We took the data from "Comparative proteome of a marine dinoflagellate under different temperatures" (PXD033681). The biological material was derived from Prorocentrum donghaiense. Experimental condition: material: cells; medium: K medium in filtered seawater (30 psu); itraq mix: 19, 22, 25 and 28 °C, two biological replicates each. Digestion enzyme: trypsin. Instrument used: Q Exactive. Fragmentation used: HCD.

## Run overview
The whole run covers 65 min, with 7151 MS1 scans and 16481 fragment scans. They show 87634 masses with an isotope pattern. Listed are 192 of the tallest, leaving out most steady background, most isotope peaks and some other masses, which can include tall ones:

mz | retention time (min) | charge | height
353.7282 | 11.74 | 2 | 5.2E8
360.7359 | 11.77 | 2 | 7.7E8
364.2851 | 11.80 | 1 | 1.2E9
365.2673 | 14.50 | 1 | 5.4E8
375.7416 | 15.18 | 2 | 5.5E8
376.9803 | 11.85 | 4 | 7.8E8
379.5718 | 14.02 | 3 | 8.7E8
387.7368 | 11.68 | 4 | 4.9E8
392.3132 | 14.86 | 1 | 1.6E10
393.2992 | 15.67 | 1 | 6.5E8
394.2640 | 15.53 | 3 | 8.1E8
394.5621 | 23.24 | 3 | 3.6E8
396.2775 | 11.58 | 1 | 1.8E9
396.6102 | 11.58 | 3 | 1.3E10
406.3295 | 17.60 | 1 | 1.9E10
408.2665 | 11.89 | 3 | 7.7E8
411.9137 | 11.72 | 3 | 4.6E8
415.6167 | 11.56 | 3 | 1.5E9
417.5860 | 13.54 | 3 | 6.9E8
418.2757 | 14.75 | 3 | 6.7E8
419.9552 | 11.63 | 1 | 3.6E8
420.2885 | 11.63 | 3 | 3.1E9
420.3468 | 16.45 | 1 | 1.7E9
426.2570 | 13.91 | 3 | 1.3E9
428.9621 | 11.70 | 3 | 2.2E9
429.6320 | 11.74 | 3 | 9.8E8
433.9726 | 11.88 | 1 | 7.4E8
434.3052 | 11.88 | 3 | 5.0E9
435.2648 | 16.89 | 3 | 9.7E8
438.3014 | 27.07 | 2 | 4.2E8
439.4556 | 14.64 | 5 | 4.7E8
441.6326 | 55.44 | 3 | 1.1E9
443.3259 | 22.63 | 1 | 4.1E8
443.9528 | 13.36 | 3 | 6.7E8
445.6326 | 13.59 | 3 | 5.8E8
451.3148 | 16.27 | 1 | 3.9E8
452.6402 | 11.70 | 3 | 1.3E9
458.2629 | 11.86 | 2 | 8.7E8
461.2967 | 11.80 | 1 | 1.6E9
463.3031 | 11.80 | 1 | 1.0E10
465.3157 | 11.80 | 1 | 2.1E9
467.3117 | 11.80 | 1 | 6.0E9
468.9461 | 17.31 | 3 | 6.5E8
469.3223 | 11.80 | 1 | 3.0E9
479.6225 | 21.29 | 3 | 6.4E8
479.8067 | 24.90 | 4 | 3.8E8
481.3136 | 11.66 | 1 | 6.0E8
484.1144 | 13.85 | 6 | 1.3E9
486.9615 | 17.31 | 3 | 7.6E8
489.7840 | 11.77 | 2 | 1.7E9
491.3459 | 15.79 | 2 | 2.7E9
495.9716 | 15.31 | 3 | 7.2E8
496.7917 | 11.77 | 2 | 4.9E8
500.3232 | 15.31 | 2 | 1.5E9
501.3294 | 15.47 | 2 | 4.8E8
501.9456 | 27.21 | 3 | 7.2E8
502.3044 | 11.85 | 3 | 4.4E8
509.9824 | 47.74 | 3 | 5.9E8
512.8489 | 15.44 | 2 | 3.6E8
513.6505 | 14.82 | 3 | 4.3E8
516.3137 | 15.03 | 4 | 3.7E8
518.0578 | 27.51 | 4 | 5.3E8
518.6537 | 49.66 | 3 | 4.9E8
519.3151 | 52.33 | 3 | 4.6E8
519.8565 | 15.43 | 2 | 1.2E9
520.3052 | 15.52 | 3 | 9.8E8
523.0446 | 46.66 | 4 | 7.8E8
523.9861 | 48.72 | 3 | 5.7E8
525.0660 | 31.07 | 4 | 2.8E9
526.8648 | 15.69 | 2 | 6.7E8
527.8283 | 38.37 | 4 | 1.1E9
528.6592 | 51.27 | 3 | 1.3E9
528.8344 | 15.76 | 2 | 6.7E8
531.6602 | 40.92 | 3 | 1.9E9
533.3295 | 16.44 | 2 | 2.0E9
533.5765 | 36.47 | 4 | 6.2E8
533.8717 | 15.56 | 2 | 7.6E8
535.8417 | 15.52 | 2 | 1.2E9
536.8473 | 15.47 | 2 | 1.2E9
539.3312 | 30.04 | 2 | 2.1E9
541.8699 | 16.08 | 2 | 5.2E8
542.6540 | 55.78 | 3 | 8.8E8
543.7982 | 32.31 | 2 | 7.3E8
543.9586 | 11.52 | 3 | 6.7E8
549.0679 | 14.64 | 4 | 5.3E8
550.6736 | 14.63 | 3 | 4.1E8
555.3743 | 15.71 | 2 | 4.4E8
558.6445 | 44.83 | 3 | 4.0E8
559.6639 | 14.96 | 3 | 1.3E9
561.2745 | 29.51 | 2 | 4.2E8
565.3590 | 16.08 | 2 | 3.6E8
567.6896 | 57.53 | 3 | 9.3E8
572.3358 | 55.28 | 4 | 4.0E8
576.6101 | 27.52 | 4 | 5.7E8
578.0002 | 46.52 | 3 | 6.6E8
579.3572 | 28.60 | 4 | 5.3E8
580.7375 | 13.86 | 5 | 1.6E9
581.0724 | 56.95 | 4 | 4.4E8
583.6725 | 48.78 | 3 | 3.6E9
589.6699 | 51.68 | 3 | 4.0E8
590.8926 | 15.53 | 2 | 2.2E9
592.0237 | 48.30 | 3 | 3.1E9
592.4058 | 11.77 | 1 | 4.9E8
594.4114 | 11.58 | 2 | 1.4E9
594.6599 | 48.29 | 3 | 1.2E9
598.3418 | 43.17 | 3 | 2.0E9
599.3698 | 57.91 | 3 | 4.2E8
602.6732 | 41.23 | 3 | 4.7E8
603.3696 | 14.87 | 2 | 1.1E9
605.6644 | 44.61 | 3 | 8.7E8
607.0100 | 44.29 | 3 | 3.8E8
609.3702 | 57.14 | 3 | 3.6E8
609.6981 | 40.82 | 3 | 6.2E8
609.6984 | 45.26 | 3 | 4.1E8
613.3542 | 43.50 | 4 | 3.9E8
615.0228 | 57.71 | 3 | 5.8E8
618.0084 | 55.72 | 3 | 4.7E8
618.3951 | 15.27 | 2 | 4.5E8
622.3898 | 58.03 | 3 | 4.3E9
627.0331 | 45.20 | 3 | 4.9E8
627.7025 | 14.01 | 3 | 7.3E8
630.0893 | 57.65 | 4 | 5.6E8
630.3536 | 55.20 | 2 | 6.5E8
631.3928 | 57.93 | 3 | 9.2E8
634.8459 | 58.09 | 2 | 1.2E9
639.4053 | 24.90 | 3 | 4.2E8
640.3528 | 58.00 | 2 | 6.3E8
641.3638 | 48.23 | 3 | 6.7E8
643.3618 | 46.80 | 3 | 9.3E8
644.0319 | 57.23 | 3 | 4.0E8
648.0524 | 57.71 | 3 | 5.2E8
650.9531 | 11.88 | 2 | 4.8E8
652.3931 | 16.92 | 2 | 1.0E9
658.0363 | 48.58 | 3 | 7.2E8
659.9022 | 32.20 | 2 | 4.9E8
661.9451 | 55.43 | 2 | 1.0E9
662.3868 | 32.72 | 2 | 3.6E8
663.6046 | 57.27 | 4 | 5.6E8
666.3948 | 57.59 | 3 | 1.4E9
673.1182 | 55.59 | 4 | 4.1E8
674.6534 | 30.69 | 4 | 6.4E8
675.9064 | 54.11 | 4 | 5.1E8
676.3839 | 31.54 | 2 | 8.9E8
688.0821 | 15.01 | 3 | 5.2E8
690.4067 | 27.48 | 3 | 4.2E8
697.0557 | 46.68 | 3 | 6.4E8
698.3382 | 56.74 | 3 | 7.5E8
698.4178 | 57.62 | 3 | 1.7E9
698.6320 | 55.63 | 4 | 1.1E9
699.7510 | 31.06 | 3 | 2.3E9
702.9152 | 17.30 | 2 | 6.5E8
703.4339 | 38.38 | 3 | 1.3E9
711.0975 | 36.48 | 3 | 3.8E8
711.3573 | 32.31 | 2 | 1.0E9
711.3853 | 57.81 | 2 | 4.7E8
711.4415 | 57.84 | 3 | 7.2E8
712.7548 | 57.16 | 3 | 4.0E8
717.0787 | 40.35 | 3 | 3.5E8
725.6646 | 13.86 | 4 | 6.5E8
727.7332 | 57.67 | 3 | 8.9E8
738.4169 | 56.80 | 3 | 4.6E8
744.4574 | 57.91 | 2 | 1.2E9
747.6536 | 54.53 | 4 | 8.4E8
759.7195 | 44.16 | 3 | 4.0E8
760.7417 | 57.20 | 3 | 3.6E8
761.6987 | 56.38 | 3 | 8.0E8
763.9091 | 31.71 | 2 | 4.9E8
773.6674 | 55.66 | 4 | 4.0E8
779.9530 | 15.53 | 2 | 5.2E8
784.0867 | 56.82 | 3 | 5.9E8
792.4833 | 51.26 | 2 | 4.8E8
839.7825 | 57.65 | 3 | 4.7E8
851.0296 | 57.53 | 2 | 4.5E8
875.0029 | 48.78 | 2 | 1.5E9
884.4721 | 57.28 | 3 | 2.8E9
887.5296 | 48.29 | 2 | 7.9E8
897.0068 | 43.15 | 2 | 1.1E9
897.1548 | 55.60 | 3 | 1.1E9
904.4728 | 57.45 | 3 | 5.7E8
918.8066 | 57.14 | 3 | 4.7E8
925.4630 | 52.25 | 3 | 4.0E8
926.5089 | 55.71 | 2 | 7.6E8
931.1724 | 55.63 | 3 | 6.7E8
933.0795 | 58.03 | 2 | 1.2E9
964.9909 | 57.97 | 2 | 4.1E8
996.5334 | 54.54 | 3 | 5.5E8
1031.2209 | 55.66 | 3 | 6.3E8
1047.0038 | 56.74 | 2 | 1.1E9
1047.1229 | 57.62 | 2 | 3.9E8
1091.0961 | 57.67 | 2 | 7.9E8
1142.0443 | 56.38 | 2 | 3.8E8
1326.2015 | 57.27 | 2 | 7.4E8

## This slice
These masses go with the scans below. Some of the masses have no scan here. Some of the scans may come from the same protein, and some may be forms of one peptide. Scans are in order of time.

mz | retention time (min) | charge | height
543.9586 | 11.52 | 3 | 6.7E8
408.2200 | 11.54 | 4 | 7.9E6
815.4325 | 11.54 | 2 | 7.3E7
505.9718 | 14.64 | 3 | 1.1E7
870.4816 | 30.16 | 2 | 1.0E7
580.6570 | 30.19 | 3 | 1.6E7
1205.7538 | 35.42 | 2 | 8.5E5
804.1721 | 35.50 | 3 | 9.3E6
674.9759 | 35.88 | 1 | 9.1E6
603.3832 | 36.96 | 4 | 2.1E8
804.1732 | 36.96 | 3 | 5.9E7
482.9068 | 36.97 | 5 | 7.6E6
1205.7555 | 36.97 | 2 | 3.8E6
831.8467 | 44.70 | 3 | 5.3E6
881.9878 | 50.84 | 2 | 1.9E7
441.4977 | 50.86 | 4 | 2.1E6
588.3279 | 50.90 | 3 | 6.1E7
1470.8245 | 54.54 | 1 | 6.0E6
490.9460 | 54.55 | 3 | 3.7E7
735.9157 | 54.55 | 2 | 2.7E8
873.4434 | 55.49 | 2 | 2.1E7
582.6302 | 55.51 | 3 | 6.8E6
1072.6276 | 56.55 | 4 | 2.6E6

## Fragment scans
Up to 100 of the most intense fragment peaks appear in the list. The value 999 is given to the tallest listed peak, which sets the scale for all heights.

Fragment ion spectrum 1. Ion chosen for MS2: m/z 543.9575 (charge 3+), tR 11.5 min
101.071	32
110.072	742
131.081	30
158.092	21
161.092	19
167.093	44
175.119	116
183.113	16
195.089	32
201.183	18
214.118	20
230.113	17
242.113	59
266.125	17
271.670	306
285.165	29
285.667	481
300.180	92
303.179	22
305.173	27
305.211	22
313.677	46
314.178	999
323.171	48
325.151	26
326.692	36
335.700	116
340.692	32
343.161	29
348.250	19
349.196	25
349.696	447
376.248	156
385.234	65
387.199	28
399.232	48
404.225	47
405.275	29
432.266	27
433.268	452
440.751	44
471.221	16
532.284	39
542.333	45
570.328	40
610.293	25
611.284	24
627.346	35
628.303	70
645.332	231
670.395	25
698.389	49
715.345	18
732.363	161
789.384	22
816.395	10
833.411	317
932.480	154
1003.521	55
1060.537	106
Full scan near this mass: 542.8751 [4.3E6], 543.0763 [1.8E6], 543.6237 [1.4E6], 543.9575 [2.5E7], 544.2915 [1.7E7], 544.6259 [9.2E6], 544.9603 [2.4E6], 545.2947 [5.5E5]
Best hit: (+304.21)-AGHGAVTSP(+15.99)QTQR (confidence 0.90)
Assigned peaks: 314.178: b4(2+), 110.072: imm(H), 285.667: b3(2+), 433.268: b2, 349.696: b5(2+), 833.411: y7, 645.332: y5, 732.363: y6, 376.248: b1, 932.480: y8, 175.119: y1, 1060.537: y10, 628.303: y5-NH3, 242.113: int(P(+15.99)Q), 1003.521: y9, 698.389: b5, 399.232: b6(2+), 323.171: y5(2+), 404.225: y3, 542.333: a3, 440.751: b7-H2O(2+), 167.093: int(GH-CO), 570.328: b3, 532.284: y4, 627.346: b4, 340.692: b5-H2O(2+), 195.089: int(GH), 101.071: imm(Q), 285.165: y2-H2O, 343.161: int(P(+15.99)QT), 405.275: a2, 387.199: y3-NH3, 305.173: b4-H2O(2+), 325.151: int(P(+15.99)QT-H2O), 670.395: a5, 303.179: y2, 305.211: whole tag, 158.092: y1-NH3, 214.118: int(P(+15.99)Q-CO), 348.250: a1, 715.345: y6-NH3, 230.113: int(QT), 266.125: int(HGA), 471.221: int(P(+15.99)QTQ), 816.395: y7-NH3

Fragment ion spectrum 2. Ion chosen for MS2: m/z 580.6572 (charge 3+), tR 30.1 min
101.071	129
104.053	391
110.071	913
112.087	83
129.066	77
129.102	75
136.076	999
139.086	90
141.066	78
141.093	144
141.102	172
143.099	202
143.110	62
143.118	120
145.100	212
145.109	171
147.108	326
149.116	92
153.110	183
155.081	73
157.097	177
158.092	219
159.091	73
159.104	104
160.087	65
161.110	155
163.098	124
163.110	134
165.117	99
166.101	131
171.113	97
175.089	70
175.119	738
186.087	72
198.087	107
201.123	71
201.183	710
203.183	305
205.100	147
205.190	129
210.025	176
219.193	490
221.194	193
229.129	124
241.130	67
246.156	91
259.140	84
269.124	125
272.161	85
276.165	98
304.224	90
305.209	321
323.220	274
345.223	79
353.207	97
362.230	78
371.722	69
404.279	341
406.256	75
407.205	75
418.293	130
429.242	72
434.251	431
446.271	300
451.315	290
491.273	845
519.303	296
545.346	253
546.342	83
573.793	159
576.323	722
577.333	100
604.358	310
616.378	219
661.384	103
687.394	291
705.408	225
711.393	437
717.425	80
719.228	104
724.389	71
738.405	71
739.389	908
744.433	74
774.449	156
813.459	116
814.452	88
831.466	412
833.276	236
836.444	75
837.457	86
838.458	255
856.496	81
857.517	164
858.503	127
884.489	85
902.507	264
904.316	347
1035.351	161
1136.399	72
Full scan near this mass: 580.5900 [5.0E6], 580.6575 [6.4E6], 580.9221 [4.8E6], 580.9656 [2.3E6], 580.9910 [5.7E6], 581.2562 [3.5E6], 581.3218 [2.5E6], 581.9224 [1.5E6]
Best hit: (+304.21)-VDGYVAGGTAVTVAR (confidence 0.99)
Assigned peaks: 136.076: imm(Y), 739.389: b4, 175.119: y1, 576.323: b3, 711.393: a4, 831.466: y9, 404.279: b1, 305.209: whole tag, 446.271: y4, 519.303: b2, 902.507: y10, 838.458: b5, 545.346: y5, 158.092: y1-NH3, 616.378: y6, 774.449: y8, 229.129: y2-NH3, 813.459: y9-H2O, 246.156: y2, 814.452: y9-NH3, 272.161: int(TAV), 884.489: y10-H2O, 112.087: imm(R-NH3), 717.425: y7, 345.223: y3, 429.242: y4-NH3, 186.087: int(AGG)

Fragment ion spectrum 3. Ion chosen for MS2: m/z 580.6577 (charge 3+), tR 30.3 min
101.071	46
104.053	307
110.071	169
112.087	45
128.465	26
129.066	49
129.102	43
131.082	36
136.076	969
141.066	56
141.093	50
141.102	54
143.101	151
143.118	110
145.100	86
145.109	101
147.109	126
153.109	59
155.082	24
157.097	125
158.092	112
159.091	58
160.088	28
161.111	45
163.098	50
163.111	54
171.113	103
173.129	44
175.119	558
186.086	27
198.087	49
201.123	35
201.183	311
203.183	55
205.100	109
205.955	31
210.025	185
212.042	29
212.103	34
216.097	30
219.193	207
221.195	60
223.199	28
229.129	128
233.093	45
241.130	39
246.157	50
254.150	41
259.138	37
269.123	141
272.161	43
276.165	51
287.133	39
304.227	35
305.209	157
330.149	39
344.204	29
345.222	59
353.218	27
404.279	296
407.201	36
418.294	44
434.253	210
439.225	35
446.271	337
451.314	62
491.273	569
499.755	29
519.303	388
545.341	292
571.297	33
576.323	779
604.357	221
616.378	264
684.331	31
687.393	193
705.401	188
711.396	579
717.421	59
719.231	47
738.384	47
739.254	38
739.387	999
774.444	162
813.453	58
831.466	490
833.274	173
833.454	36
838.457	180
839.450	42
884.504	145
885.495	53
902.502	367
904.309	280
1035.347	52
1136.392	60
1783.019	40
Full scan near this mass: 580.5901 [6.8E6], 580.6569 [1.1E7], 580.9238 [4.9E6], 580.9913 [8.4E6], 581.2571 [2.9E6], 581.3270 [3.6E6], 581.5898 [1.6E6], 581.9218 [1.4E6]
Same precursor as scan 2 and at about the same time. Shared peaks include scan 2's y3, y4, y5, y6, y7, y8, y9 and y10.
Best hit: (+304.21)-VDGYVAGGTAVTVAR (confidence 0.99)
Assigned peaks: 739.387: b4, 136.076: imm(Y), 576.323: b3, 711.396: a4, 175.119: y1, 831.466: y9, 519.303: b2, 902.502: y10, 446.271: y4, 404.279: b1, 545.341: y5, 616.378: y6, 838.457: b5, 774.444: y8, 305.209: whole tag, 884.504: y10-H2O, 229.129: y2-NH3, 158.092: y1-NH3, 143.118: int(VA-CO), 171.113: int(VA), 345.222: y3, 717.421: y7, 813.453: y9-H2O, 246.157: y2, 129.066: int(AG), 198.087: int(GGT-H2O), 101.071: int(AG-CO), 112.087: imm(R-NH3), 173.129: int(VT-CO), 272.161: int(TAV), 254.150: int(TAV-H2O), 287.133: int(AGGT), 201.123: int(VT), 216.097: int(GGT), 186.086: int(AGG)

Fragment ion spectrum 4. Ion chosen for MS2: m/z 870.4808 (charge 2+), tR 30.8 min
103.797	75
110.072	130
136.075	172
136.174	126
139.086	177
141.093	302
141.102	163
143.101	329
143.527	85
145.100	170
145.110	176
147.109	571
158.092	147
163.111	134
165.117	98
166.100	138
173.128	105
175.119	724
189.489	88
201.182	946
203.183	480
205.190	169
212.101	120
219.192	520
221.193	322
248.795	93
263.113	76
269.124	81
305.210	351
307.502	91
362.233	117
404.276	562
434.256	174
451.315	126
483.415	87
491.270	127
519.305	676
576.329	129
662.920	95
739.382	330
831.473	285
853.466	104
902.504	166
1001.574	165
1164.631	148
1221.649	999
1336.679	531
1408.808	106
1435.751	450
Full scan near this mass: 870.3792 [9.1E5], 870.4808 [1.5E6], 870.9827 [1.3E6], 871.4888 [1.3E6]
The same neutral mass as scan 2, at another charge. Shared peaks include that scan's b1, b2, b3, b4, y1, y9 and y10.
Best hit: (+304.21)-VDGYVAGGTAVTVAR (confidence 0.99)
Assigned peaks: 1221.649: y13, 175.119: y1, 519.305: b2, 404.276: b1, 1336.679: y14, 305.210: whole tag, 739.382: b4, 831.473: y9, 136.075: imm(Y), 902.504: y10, 1001.574: y11, 1164.631: y12, 158.092: y1-NH3, 576.329: b3

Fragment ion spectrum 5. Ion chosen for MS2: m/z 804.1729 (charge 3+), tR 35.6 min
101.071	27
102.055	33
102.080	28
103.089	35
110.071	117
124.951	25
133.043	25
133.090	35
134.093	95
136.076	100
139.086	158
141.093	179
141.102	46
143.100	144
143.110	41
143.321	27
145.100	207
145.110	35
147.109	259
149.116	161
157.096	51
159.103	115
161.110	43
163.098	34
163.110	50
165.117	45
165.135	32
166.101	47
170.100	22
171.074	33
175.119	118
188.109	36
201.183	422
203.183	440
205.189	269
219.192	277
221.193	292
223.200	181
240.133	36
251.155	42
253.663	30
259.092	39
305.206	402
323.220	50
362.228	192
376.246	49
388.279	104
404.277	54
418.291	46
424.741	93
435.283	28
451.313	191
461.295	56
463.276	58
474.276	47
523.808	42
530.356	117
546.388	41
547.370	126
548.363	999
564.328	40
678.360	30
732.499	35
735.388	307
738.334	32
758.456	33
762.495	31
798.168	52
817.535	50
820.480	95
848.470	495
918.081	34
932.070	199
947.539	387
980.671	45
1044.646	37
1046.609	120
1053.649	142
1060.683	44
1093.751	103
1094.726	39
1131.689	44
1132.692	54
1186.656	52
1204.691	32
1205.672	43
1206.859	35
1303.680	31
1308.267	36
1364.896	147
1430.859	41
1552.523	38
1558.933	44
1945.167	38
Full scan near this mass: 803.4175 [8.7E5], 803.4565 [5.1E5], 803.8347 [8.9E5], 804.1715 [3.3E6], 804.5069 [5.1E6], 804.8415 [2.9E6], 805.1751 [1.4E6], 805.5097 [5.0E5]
Best hit: (+304.21)-GTTGGGLVVGTIIK(+304.21)PK(+304.21) (confidence 0.99)
Assigned peaks: 548.363: y2, 848.470: b7, 947.539: b8, 735.388: b6, 932.070: b14(2+), 362.228: b1, 451.313: y1, 1364.896: y7, 547.370: y4(2+), 1046.609: b9, 530.356: y2-H2O, 1093.751: y4, 820.480: a7, 463.276: b2, 1186.656: b11-H2O, 798.168: p-H2O(3+), 980.671: y3, 1430.859: b13, 564.328: b3, 732.499: y8(2+), 1206.859: y5, 1204.691: b11, 678.360: b5, 435.283: a2

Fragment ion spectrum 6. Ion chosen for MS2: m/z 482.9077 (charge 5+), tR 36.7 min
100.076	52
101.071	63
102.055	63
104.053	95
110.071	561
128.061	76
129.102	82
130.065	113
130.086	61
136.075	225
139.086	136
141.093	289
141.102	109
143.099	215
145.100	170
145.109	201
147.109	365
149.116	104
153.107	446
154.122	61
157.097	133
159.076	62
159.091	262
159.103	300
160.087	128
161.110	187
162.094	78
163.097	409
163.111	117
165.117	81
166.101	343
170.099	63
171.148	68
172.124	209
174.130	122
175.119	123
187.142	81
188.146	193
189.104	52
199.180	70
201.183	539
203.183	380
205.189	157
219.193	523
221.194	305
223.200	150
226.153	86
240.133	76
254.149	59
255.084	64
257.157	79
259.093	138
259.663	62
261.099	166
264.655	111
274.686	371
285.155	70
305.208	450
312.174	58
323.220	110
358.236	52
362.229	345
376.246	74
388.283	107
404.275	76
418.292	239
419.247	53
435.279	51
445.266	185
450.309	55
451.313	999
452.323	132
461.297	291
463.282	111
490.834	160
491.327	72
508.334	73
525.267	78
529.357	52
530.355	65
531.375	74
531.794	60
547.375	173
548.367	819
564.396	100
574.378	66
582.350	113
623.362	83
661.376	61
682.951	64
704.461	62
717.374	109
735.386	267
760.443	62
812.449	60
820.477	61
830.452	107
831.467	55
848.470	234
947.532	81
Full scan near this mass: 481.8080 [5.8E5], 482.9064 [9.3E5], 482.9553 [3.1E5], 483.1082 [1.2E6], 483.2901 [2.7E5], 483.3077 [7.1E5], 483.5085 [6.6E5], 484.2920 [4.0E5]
Same neutral mass as scan 5, at another charge. The peaks in common include scan 5's b1, b2, b6, b7, b8, y1, y2 and y4(2+).
Best hit: (+304.21)-GTTGGGLVVGTIIK(+304.21)PK(+304.21) (confidence 0.99)
Assigned peaks: 451.313: y1, 548.367: y2, 305.208: whole tag, 274.686: y2(2+), 362.229: b1, 735.386: b6, 848.470: b7, 445.266: b2-H2O, 547.375: y4(2+), 490.834: y3(2+), 463.282: b2, 717.374: b6-H2O, 830.452: b7-H2O, 947.532: b8, 285.155: int(GGGL), 530.355: y2-H2O, 682.951: y7(2+), 820.477: a7, 435.279: a2

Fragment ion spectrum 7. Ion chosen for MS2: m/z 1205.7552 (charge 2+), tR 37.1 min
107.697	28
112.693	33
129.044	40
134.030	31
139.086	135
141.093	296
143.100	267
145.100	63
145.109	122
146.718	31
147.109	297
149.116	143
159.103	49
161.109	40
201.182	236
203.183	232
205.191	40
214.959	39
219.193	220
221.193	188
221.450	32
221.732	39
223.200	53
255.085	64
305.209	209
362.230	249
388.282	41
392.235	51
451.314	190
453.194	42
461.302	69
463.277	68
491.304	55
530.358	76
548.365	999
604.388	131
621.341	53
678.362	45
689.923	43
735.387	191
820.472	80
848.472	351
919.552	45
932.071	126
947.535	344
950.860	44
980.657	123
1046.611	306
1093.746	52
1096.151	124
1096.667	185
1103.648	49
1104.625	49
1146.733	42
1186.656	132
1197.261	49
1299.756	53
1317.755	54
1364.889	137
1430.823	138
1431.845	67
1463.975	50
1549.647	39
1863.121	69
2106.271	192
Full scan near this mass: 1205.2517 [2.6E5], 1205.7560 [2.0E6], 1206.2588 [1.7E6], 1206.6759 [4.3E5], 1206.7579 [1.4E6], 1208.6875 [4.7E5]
Same neutral mass as scan 5, at another charge. The peaks in common include that scan's b8, b9, b14(2+), y1, y2, y3, y4 and y7.
Best hit: (+304.21)-GTTGGGLVVGTIIK(+304.21)PK(+304.21) (confidence 0.99)
Assigned peaks: 548.365: y2, 848.472: b7, 947.535: b8, 1046.611: b9, 362.230: b1, 305.209: whole tag, 735.387: b6, 451.314: y1, 1430.823: b13, 1364.889: y7, 1186.656: b11-H2O, 932.071: b14(2+), 980.657: y3, 820.472: a7, 530.358: y2-H2O, 1863.121: b14, 463.277: b2, 1317.755: b12, 1299.756: b12-H2O, 621.341: b4, 1093.746: y4, 1463.975: y8, 678.362: b5

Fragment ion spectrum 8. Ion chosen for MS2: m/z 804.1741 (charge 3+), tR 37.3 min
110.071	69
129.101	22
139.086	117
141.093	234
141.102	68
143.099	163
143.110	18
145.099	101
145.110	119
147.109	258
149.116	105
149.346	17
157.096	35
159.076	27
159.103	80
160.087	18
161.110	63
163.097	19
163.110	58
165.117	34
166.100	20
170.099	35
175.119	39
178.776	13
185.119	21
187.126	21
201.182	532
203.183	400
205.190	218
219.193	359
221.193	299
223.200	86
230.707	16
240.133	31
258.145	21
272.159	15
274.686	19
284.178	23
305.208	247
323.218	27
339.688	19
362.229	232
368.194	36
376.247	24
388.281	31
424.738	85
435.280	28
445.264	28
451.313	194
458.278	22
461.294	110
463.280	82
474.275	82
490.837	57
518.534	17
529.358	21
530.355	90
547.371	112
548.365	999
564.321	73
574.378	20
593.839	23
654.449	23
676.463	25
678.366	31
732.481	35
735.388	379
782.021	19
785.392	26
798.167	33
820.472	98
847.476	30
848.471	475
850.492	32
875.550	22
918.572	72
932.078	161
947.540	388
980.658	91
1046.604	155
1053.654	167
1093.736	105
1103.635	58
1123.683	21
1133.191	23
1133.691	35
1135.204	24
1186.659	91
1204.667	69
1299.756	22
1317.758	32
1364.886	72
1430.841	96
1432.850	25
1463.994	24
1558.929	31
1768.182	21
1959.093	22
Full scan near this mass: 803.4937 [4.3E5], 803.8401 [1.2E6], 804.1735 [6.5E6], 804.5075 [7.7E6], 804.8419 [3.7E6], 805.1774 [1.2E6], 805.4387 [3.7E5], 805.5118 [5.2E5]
Same neutral mass as scan 6, at another charge. Recurring here: scan 6's b6, b7, b8, y1, y2, y2(2+), y3(2+) and y4(2+).
Best hit: (+304.21)-GTTGGGLVVGTIIK(+304.21)PK(+304.21) (confidence 0.99)
Assigned peaks: 548.365: y2, 848.471: b7, 947.540: b8, 735.388: b6, 305.208: whole tag, 362.229: b1, 451.313: y1, 932.078: b14(2+), 1046.604: b9, 547.371: y4(2+), 1093.736: y4, 820.472: a7, 1430.841: b13, 1186.659: b11-H2O, 980.658: y3, 530.355: y2-H2O, 463.280: b2, 564.321: b3, 1364.886: y7, 1204.667: b11, 1103.635: b10, 490.837: y3(2+), 732.481: y8(2+), 157.096: int(VG), 798.167: p-H2O(3+), 1317.758: b12, 240.133: int(VGT-H2O), 678.366: b5, 445.264: b2-H2O, 435.280: a2, 159.076: int(TG), 1463.994: y8, 654.449: y6(2+), 1299.756: b12-H2O, 129.101: int(VG-CO), 258.145: int(VGT), 782.021: y9(2+), 274.686: y2(2+), 272.159: int(GTI)

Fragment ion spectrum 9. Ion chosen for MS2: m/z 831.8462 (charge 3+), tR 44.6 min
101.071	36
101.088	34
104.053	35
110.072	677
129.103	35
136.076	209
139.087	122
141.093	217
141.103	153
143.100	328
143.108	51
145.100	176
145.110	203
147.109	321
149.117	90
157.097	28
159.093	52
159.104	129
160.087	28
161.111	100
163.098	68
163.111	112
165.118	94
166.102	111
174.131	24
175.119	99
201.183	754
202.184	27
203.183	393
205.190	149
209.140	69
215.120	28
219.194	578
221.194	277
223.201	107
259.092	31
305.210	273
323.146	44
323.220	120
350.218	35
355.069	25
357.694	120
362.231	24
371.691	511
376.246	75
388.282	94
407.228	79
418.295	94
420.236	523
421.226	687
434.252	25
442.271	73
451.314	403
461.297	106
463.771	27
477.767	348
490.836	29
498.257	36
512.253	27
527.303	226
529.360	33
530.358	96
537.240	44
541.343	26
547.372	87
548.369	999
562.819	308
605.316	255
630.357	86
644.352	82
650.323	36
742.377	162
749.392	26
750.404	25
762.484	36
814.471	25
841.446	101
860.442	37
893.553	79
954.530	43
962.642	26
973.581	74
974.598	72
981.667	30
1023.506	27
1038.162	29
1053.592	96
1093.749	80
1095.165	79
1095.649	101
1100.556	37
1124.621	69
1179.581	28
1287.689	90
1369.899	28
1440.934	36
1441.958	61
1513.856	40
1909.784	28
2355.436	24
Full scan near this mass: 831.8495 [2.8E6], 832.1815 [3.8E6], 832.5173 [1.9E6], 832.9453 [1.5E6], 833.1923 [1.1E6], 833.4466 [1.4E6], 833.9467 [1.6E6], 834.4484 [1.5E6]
Best hit: (+304.21)-N(+0.98)GQHVLVAYILK(+304.21)PK(+304.21) (confidence 0.99)
Assigned peaks: 548.369: y2, 421.226: b5(2+), 110.072: imm(H), 420.236: b1, 371.691: b4(2+), 451.314: y1, 477.767: b6(2+), 562.819: b8(2+), 305.210: whole tag, 605.316: b3, 527.303: b7(2+), 136.076: imm(Y), 742.377: b4, 841.446: b5, 530.358: y2-H2O, 1053.592: b7, 1287.689: b9, 547.372: y4(2+), 644.352: b9(2+), 1093.749: y4, 973.581: b12(2+), 1124.621: b8, 323.146: int(GQH), 954.530: b6, 1513.856: b11, 101.071: imm(Q), 1440.934: y7, 350.218: int(HVL), 490.836: y3(2+), 1369.899: y6

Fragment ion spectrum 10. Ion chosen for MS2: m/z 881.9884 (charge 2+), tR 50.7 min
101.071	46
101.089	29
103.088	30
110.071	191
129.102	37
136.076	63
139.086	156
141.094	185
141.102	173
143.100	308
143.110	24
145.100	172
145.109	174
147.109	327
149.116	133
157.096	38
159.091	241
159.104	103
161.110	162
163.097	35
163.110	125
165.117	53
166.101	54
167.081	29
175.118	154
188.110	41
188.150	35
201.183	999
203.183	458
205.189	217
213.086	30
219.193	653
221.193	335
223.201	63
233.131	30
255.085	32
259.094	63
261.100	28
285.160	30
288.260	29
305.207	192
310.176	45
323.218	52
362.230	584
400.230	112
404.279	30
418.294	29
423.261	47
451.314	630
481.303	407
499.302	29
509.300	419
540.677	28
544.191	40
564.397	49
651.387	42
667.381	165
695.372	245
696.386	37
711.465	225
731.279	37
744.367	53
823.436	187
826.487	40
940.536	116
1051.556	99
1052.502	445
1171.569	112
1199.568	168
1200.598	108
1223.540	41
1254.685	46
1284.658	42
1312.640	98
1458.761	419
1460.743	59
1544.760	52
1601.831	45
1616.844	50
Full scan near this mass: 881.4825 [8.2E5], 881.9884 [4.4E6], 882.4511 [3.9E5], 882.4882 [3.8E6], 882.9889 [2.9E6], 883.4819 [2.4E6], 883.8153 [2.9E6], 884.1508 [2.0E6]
Best hit: (+304.21)-GFWQGGDFIK(+304.21) (confidence 0.99)
Assigned peaks: 451.314: y1, 362.230: b1, 1052.502: b7, 509.300: b2, 481.303: a2, 695.372: b3, 159.091: imm(W), 711.465: y3, 823.436: b4, 1199.568: b8, 667.381: a3, 940.536: y6, 1171.569: a8, 1051.556: y7-NH3, 1312.640: b9, 564.397: y2, 101.071: imm(Q), 1254.685: y8, 1284.658: a9, 826.487: y4

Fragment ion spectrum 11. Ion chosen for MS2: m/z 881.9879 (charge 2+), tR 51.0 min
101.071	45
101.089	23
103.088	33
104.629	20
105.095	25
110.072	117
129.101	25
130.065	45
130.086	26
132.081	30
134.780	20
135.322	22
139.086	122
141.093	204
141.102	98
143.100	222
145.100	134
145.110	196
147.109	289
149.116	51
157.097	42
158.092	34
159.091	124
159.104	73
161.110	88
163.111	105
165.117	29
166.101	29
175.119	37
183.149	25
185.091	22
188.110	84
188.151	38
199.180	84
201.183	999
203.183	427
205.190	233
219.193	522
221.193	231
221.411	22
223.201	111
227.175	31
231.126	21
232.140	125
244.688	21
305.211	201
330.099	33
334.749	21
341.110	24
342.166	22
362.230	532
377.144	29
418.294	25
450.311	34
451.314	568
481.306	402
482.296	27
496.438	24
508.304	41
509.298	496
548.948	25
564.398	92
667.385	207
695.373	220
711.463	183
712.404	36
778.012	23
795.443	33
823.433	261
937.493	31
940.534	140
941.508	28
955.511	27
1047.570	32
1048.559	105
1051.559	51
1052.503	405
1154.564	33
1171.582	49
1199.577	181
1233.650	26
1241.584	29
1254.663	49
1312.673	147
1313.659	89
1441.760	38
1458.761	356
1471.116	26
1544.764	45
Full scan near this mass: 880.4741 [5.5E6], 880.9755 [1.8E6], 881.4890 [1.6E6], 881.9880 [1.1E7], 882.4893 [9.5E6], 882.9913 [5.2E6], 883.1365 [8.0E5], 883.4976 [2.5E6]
The same precursor as scan 10 and at about the same time. Shared peaks include that scan's b4, b7, b8, y1, y2, y3, y6 and y8.
Best hit: (+304.21)-GFWQGGDFIK(+304.21) (confidence 0.99)
Assigned peaks: 451.314: y1, 362.230: b1, 509.298: b2, 1052.503: b7, 481.306: a2, 823.433: b4, 695.373: b3, 667.385: a3, 305.211: whole tag, 711.463: y3, 1199.577: b8, 940.534: y6, 159.091: imm(W), 564.398: y2, 1051.559: y7-NH3, 1254.663: y8, 1171.582: a8, 101.071: imm(Q), 795.443: a4, 377.144: int(GGDF)

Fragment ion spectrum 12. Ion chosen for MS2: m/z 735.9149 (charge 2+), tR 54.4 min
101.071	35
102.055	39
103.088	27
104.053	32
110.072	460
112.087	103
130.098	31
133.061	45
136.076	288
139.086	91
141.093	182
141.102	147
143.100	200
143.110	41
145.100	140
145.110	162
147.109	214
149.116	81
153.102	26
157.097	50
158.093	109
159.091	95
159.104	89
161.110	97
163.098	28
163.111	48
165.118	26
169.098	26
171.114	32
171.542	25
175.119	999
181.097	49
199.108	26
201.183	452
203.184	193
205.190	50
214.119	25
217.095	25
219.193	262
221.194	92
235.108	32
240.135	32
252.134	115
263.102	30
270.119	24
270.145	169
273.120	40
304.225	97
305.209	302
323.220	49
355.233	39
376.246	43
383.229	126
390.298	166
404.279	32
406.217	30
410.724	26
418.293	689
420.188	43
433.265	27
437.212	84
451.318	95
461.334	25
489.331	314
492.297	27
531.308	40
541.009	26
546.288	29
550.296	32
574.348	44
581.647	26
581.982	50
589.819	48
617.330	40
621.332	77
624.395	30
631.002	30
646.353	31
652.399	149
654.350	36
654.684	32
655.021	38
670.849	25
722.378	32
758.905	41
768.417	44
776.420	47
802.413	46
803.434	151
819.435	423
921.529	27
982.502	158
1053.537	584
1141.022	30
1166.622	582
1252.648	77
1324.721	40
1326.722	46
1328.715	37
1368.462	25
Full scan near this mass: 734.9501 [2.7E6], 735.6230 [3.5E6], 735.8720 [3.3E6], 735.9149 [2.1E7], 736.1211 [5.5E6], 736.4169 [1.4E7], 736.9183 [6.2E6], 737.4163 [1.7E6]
Best hit: (+304.21)-IAYPTALFDR (confidence 0.99)
Assigned peaks: 175.119: y1, 418.293: b1, 1053.537: y9, 819.435: y7, 489.331: b2, 305.209: whole tag, 136.076: imm(Y), 270.145: int(PTA), 390.298: a1, 982.502: y8, 652.399: b3, 383.229: int(PTAL), 252.134: int(PTA-H2O), 158.093: y1-NH3, 112.087: imm(R-NH3), 437.212: y3, 621.332: y5, 802.413: y7-NH3, 420.188: y3-NH3, 273.120: y2-NH3, 722.378: y6, 550.296: y4, 624.395: a3, 921.529: b6, 461.334: a2

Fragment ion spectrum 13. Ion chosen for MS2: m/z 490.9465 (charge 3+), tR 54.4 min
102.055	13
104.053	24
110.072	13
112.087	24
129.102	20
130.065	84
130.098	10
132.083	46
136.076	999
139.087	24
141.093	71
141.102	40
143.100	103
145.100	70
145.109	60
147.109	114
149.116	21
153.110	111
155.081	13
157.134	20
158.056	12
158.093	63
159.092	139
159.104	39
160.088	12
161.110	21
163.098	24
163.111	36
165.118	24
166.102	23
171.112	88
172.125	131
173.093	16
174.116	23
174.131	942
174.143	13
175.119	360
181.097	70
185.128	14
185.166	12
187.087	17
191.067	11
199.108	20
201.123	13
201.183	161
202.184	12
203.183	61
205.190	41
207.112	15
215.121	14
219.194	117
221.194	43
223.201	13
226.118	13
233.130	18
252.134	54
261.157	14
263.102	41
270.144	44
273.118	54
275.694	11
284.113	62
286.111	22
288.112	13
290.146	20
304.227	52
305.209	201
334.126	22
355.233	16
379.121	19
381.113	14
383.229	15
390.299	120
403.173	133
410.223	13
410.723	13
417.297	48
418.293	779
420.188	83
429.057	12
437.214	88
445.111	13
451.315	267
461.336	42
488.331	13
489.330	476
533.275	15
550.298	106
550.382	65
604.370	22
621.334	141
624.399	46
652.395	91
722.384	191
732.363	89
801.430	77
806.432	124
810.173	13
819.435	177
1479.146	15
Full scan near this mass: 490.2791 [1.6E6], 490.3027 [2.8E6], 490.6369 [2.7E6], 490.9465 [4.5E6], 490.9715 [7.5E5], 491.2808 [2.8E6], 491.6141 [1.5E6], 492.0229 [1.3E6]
Same neutral mass as scan 12, at another charge and at about the same time. The peaks in common include that scan's b2, b3, y1, y3, y4, y5, y6 and y7.
Best hit: (+304.21)-IAYPTALFDR (confidence 0.99)
Assigned peaks: 136.076: imm(Y), 418.293: b1, 489.330: b2, 175.119: y1, 722.384: y6, 819.435: y7, 621.334: y5, 390.299: a1, 550.298: y4, 652.395: b3, 171.112: int(PT-CO), 437.214: y3, 420.188: y3-NH3, 801.430: y7-H2O, 181.097: int(PT-H2O), 158.093: y1-NH3, 252.134: int(PTA-H2O), 273.118: y2-NH3, 624.399: a3, 270.144: int(PTA), 461.336: a2, 263.102: int(FD), 112.087: imm(R-NH3), 199.108: int(PT), 157.134: int(AL-CO), 290.146: y2, 173.093: int(TA), 383.229: int(PTAL), 533.275: y4-NH3, 261.157: int(LF), 185.128: int(AL), 155.081: int(TA-H2O), 410.723: y7(2+) isotope, 410.223: y7(2+)

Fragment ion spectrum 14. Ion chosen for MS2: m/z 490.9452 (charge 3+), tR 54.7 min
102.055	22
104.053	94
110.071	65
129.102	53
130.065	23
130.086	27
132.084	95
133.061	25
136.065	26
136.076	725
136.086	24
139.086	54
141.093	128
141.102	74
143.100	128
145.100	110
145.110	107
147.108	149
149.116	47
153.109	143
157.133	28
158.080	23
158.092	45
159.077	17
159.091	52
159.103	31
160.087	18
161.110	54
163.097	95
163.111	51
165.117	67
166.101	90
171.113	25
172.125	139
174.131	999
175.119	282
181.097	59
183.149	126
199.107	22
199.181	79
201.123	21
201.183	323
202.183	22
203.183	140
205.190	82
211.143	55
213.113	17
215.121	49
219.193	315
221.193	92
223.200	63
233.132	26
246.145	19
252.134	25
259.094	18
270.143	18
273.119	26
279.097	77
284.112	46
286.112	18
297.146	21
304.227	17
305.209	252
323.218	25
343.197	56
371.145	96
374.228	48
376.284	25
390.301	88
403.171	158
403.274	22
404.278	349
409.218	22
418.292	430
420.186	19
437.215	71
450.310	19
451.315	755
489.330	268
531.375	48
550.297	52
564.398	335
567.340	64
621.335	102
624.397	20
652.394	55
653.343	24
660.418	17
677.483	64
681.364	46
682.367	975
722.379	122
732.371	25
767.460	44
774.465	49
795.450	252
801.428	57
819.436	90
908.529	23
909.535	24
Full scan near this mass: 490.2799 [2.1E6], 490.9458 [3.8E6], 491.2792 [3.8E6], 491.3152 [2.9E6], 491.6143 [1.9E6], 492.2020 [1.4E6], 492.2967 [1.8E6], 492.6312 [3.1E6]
Same neutral mass as scan 12, at another charge and at about the same time. Recurring here: that scan's b2, b3, y1, y3, y4, y5, y6 and y7.
Best hit: (+304.21)-IAYPTALFDR (confidence 0.99)
Assigned peaks: 136.076: imm(Y), 418.292: b1, 175.119: y1, 489.330: b2, 305.209: whole tag, 722.379: y6, 621.335: y5, 819.436: y7, 390.301: a1, 437.215: y3, 801.428: y7-H2O, 652.394: b3, 550.297: y4, 158.092: y1-NH3, 273.119: y2-NH3, 252.134: int(PTA-H2O), 624.397: a3, 420.186: y3-NH3, 270.143: int(PTA)

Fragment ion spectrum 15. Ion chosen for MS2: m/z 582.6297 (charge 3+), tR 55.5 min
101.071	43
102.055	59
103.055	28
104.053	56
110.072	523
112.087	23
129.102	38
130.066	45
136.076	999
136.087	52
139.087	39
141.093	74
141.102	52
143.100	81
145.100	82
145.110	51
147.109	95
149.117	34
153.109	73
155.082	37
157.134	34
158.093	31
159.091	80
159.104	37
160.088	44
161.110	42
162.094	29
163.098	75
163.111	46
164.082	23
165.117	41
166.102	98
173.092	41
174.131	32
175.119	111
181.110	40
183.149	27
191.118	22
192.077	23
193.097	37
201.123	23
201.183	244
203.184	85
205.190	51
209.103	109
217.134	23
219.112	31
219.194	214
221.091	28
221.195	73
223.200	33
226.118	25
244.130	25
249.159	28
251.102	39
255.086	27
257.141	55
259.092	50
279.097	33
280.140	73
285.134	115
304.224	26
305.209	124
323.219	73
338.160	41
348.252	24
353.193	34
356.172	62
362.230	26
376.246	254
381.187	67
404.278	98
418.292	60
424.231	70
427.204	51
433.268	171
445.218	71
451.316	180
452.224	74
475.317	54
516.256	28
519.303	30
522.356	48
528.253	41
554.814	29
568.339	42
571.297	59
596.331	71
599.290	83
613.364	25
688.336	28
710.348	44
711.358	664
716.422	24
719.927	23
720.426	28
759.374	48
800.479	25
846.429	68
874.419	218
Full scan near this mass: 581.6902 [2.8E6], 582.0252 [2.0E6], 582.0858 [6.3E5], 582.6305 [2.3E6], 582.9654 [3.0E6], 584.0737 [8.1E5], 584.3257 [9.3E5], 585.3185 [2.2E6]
Best hit: (+304.21)-AGYDYLATAAHFAA (confidence 0.99)
Assigned peaks: 136.076: imm(Y), 711.358: b4, 110.072: imm(H), 376.246: b1, 874.419: b5, 433.268: b2, 305.209: whole tag, 280.140: int(AAH), 445.218: y4, 596.331: b3, 846.429: a5, 381.187: int(TAAH), 356.172: int(AHF), 427.204: y4-H2O, 759.374: y8, 568.339: a3, 516.256: y5, 688.336: y7, 348.252: a1

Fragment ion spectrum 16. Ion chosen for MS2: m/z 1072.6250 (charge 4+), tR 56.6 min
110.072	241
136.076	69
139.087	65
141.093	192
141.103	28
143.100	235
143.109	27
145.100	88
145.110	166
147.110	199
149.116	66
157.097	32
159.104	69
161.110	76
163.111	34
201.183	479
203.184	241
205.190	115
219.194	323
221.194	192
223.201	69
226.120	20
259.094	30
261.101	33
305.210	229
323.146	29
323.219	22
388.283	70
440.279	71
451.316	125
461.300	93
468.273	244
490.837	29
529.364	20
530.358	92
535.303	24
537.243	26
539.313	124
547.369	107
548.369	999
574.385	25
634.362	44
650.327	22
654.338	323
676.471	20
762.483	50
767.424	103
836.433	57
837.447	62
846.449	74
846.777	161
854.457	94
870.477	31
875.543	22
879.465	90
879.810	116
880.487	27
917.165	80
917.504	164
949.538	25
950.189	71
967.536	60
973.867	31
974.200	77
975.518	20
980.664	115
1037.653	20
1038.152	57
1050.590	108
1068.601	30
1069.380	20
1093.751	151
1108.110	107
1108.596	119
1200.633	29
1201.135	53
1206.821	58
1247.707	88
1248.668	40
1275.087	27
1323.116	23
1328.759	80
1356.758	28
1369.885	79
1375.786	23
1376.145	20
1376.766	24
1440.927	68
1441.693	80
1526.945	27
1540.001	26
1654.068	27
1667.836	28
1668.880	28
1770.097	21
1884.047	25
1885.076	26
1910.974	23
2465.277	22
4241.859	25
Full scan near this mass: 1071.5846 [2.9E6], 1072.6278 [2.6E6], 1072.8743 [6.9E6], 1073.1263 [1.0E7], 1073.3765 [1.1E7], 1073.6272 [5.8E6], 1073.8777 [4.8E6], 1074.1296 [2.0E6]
Against scan 9, this peptide measures about 1793.95 Da heavier. Shared peaks include that scan's y1, y2, y3(2+), y4, y6 and y7.
Best hit: (+304.21)-YADLSLTEEDLIK(+304.21)NGQHVLVAYILK(+304.21)PK(+304.21) (confidence 0.99)
Assigned peaks: 548.369: y2, 654.338: b3, 468.273: b1, 110.072: imm(H), 305.210: whole tag, 1093.751: y4, 451.316: y1, 539.313: b2, 980.664: y3, 1050.590: b13(2+), 767.424: b4, 854.457: b5, 530.358: y2-H2O, 1441.693: b10, 1369.885: y6, 440.279: a1, 136.076: imm(Y), 1440.927: y7, 967.536: b6, 1206.821: y5, 836.433: b5-H2O, 1068.601: b7, 323.146: int(GQH), 490.837: y3(2+), 1667.836: b12, 1540.001: y8, 949.538: b6-H2O, 1037.653: y13(2+)

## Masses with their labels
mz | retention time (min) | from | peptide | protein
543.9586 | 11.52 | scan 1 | (+304.21)-AGHGAVTSP(+15.99)QTQR | rbcL
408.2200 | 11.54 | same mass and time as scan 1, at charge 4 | (+304.21)-AGHGAVTSP(+15.99)QTQR | rbcL
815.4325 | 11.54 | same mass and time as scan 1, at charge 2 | (+304.21)-AGHGAVTSP(+15.99)QTQR | rbcL
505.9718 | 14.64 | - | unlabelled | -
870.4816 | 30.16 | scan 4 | (+304.21)-VDGYVAGGTAVTVAR | rbcL
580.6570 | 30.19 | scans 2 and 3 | (+304.21)-VDGYVAGGTAVTVAR | rbcL
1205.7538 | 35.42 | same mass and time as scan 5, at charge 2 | (+304.21)-GTTGGGLVVGTIIK(+304.21)PK(+304.21) | rbcL
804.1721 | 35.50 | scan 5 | (+304.21)-GTTGGGLVVGTIIK(+304.21)PK(+304.21) | rbcL
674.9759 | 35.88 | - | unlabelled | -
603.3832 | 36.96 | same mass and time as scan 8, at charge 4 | (+304.21)-GTTGGGLVVGTIIK(+304.21)PK(+304.21) | rbcL
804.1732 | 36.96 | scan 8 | (+304.21)-GTTGGGLVVGTIIK(+304.21)PK(+304.21) | rbcL
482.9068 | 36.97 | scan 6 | (+304.21)-GTTGGGLVVGTIIK(+304.21)PK(+304.21) | rbcL
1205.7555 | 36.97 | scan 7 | (+304.21)-GTTGGGLVVGTIIK(+304.21)PK(+304.21) | rbcL
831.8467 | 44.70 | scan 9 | (+304.21)-N(+0.98)GQHVLVAYILK(+304.21)PK(+304.21) | rbcL
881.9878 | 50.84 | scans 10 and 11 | (+304.21)-GFWQGGDFIK(+304.21) | rbcL
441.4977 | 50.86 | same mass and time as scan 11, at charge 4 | (+304.21)-GFWQGGDFIK(+304.21) | rbcL
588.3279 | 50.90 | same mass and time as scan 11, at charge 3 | (+304.21)-GFWQGGDFIK(+304.21) | rbcL
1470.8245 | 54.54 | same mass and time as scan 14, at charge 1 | (+304.21)-IAYPTALFDR | rbcL
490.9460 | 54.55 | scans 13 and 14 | (+304.21)-IAYPTALFDR | rbcL
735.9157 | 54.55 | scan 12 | (+304.21)-IAYPTALFDR | rbcL
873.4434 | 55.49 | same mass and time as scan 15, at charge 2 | (+304.21)-AGYDYLATAAHFAA | rbcL
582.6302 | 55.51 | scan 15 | (+304.21)-AGYDYLATAAHFAA | rbcL
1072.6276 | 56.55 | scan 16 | (+304.21)-YADLSLTEEDLIK(+304.21)NGQHVLVAYILK(+304.21)PK(+304.21) | rbcL

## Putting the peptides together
- Scans 1, 2, 3, 4, 5, 6, 7, 8, 9, 10, 11, 12, 13, 14, 15 and 16: 8 peptides of ribulose-bisphosphate carboxylase (rbcL, U3NHZ5, Prorocentrum donghaiense). These scans cover residues 51-91, 127-136, 197-212, 226-235, 306-320 and 333-345 of its 637 residues.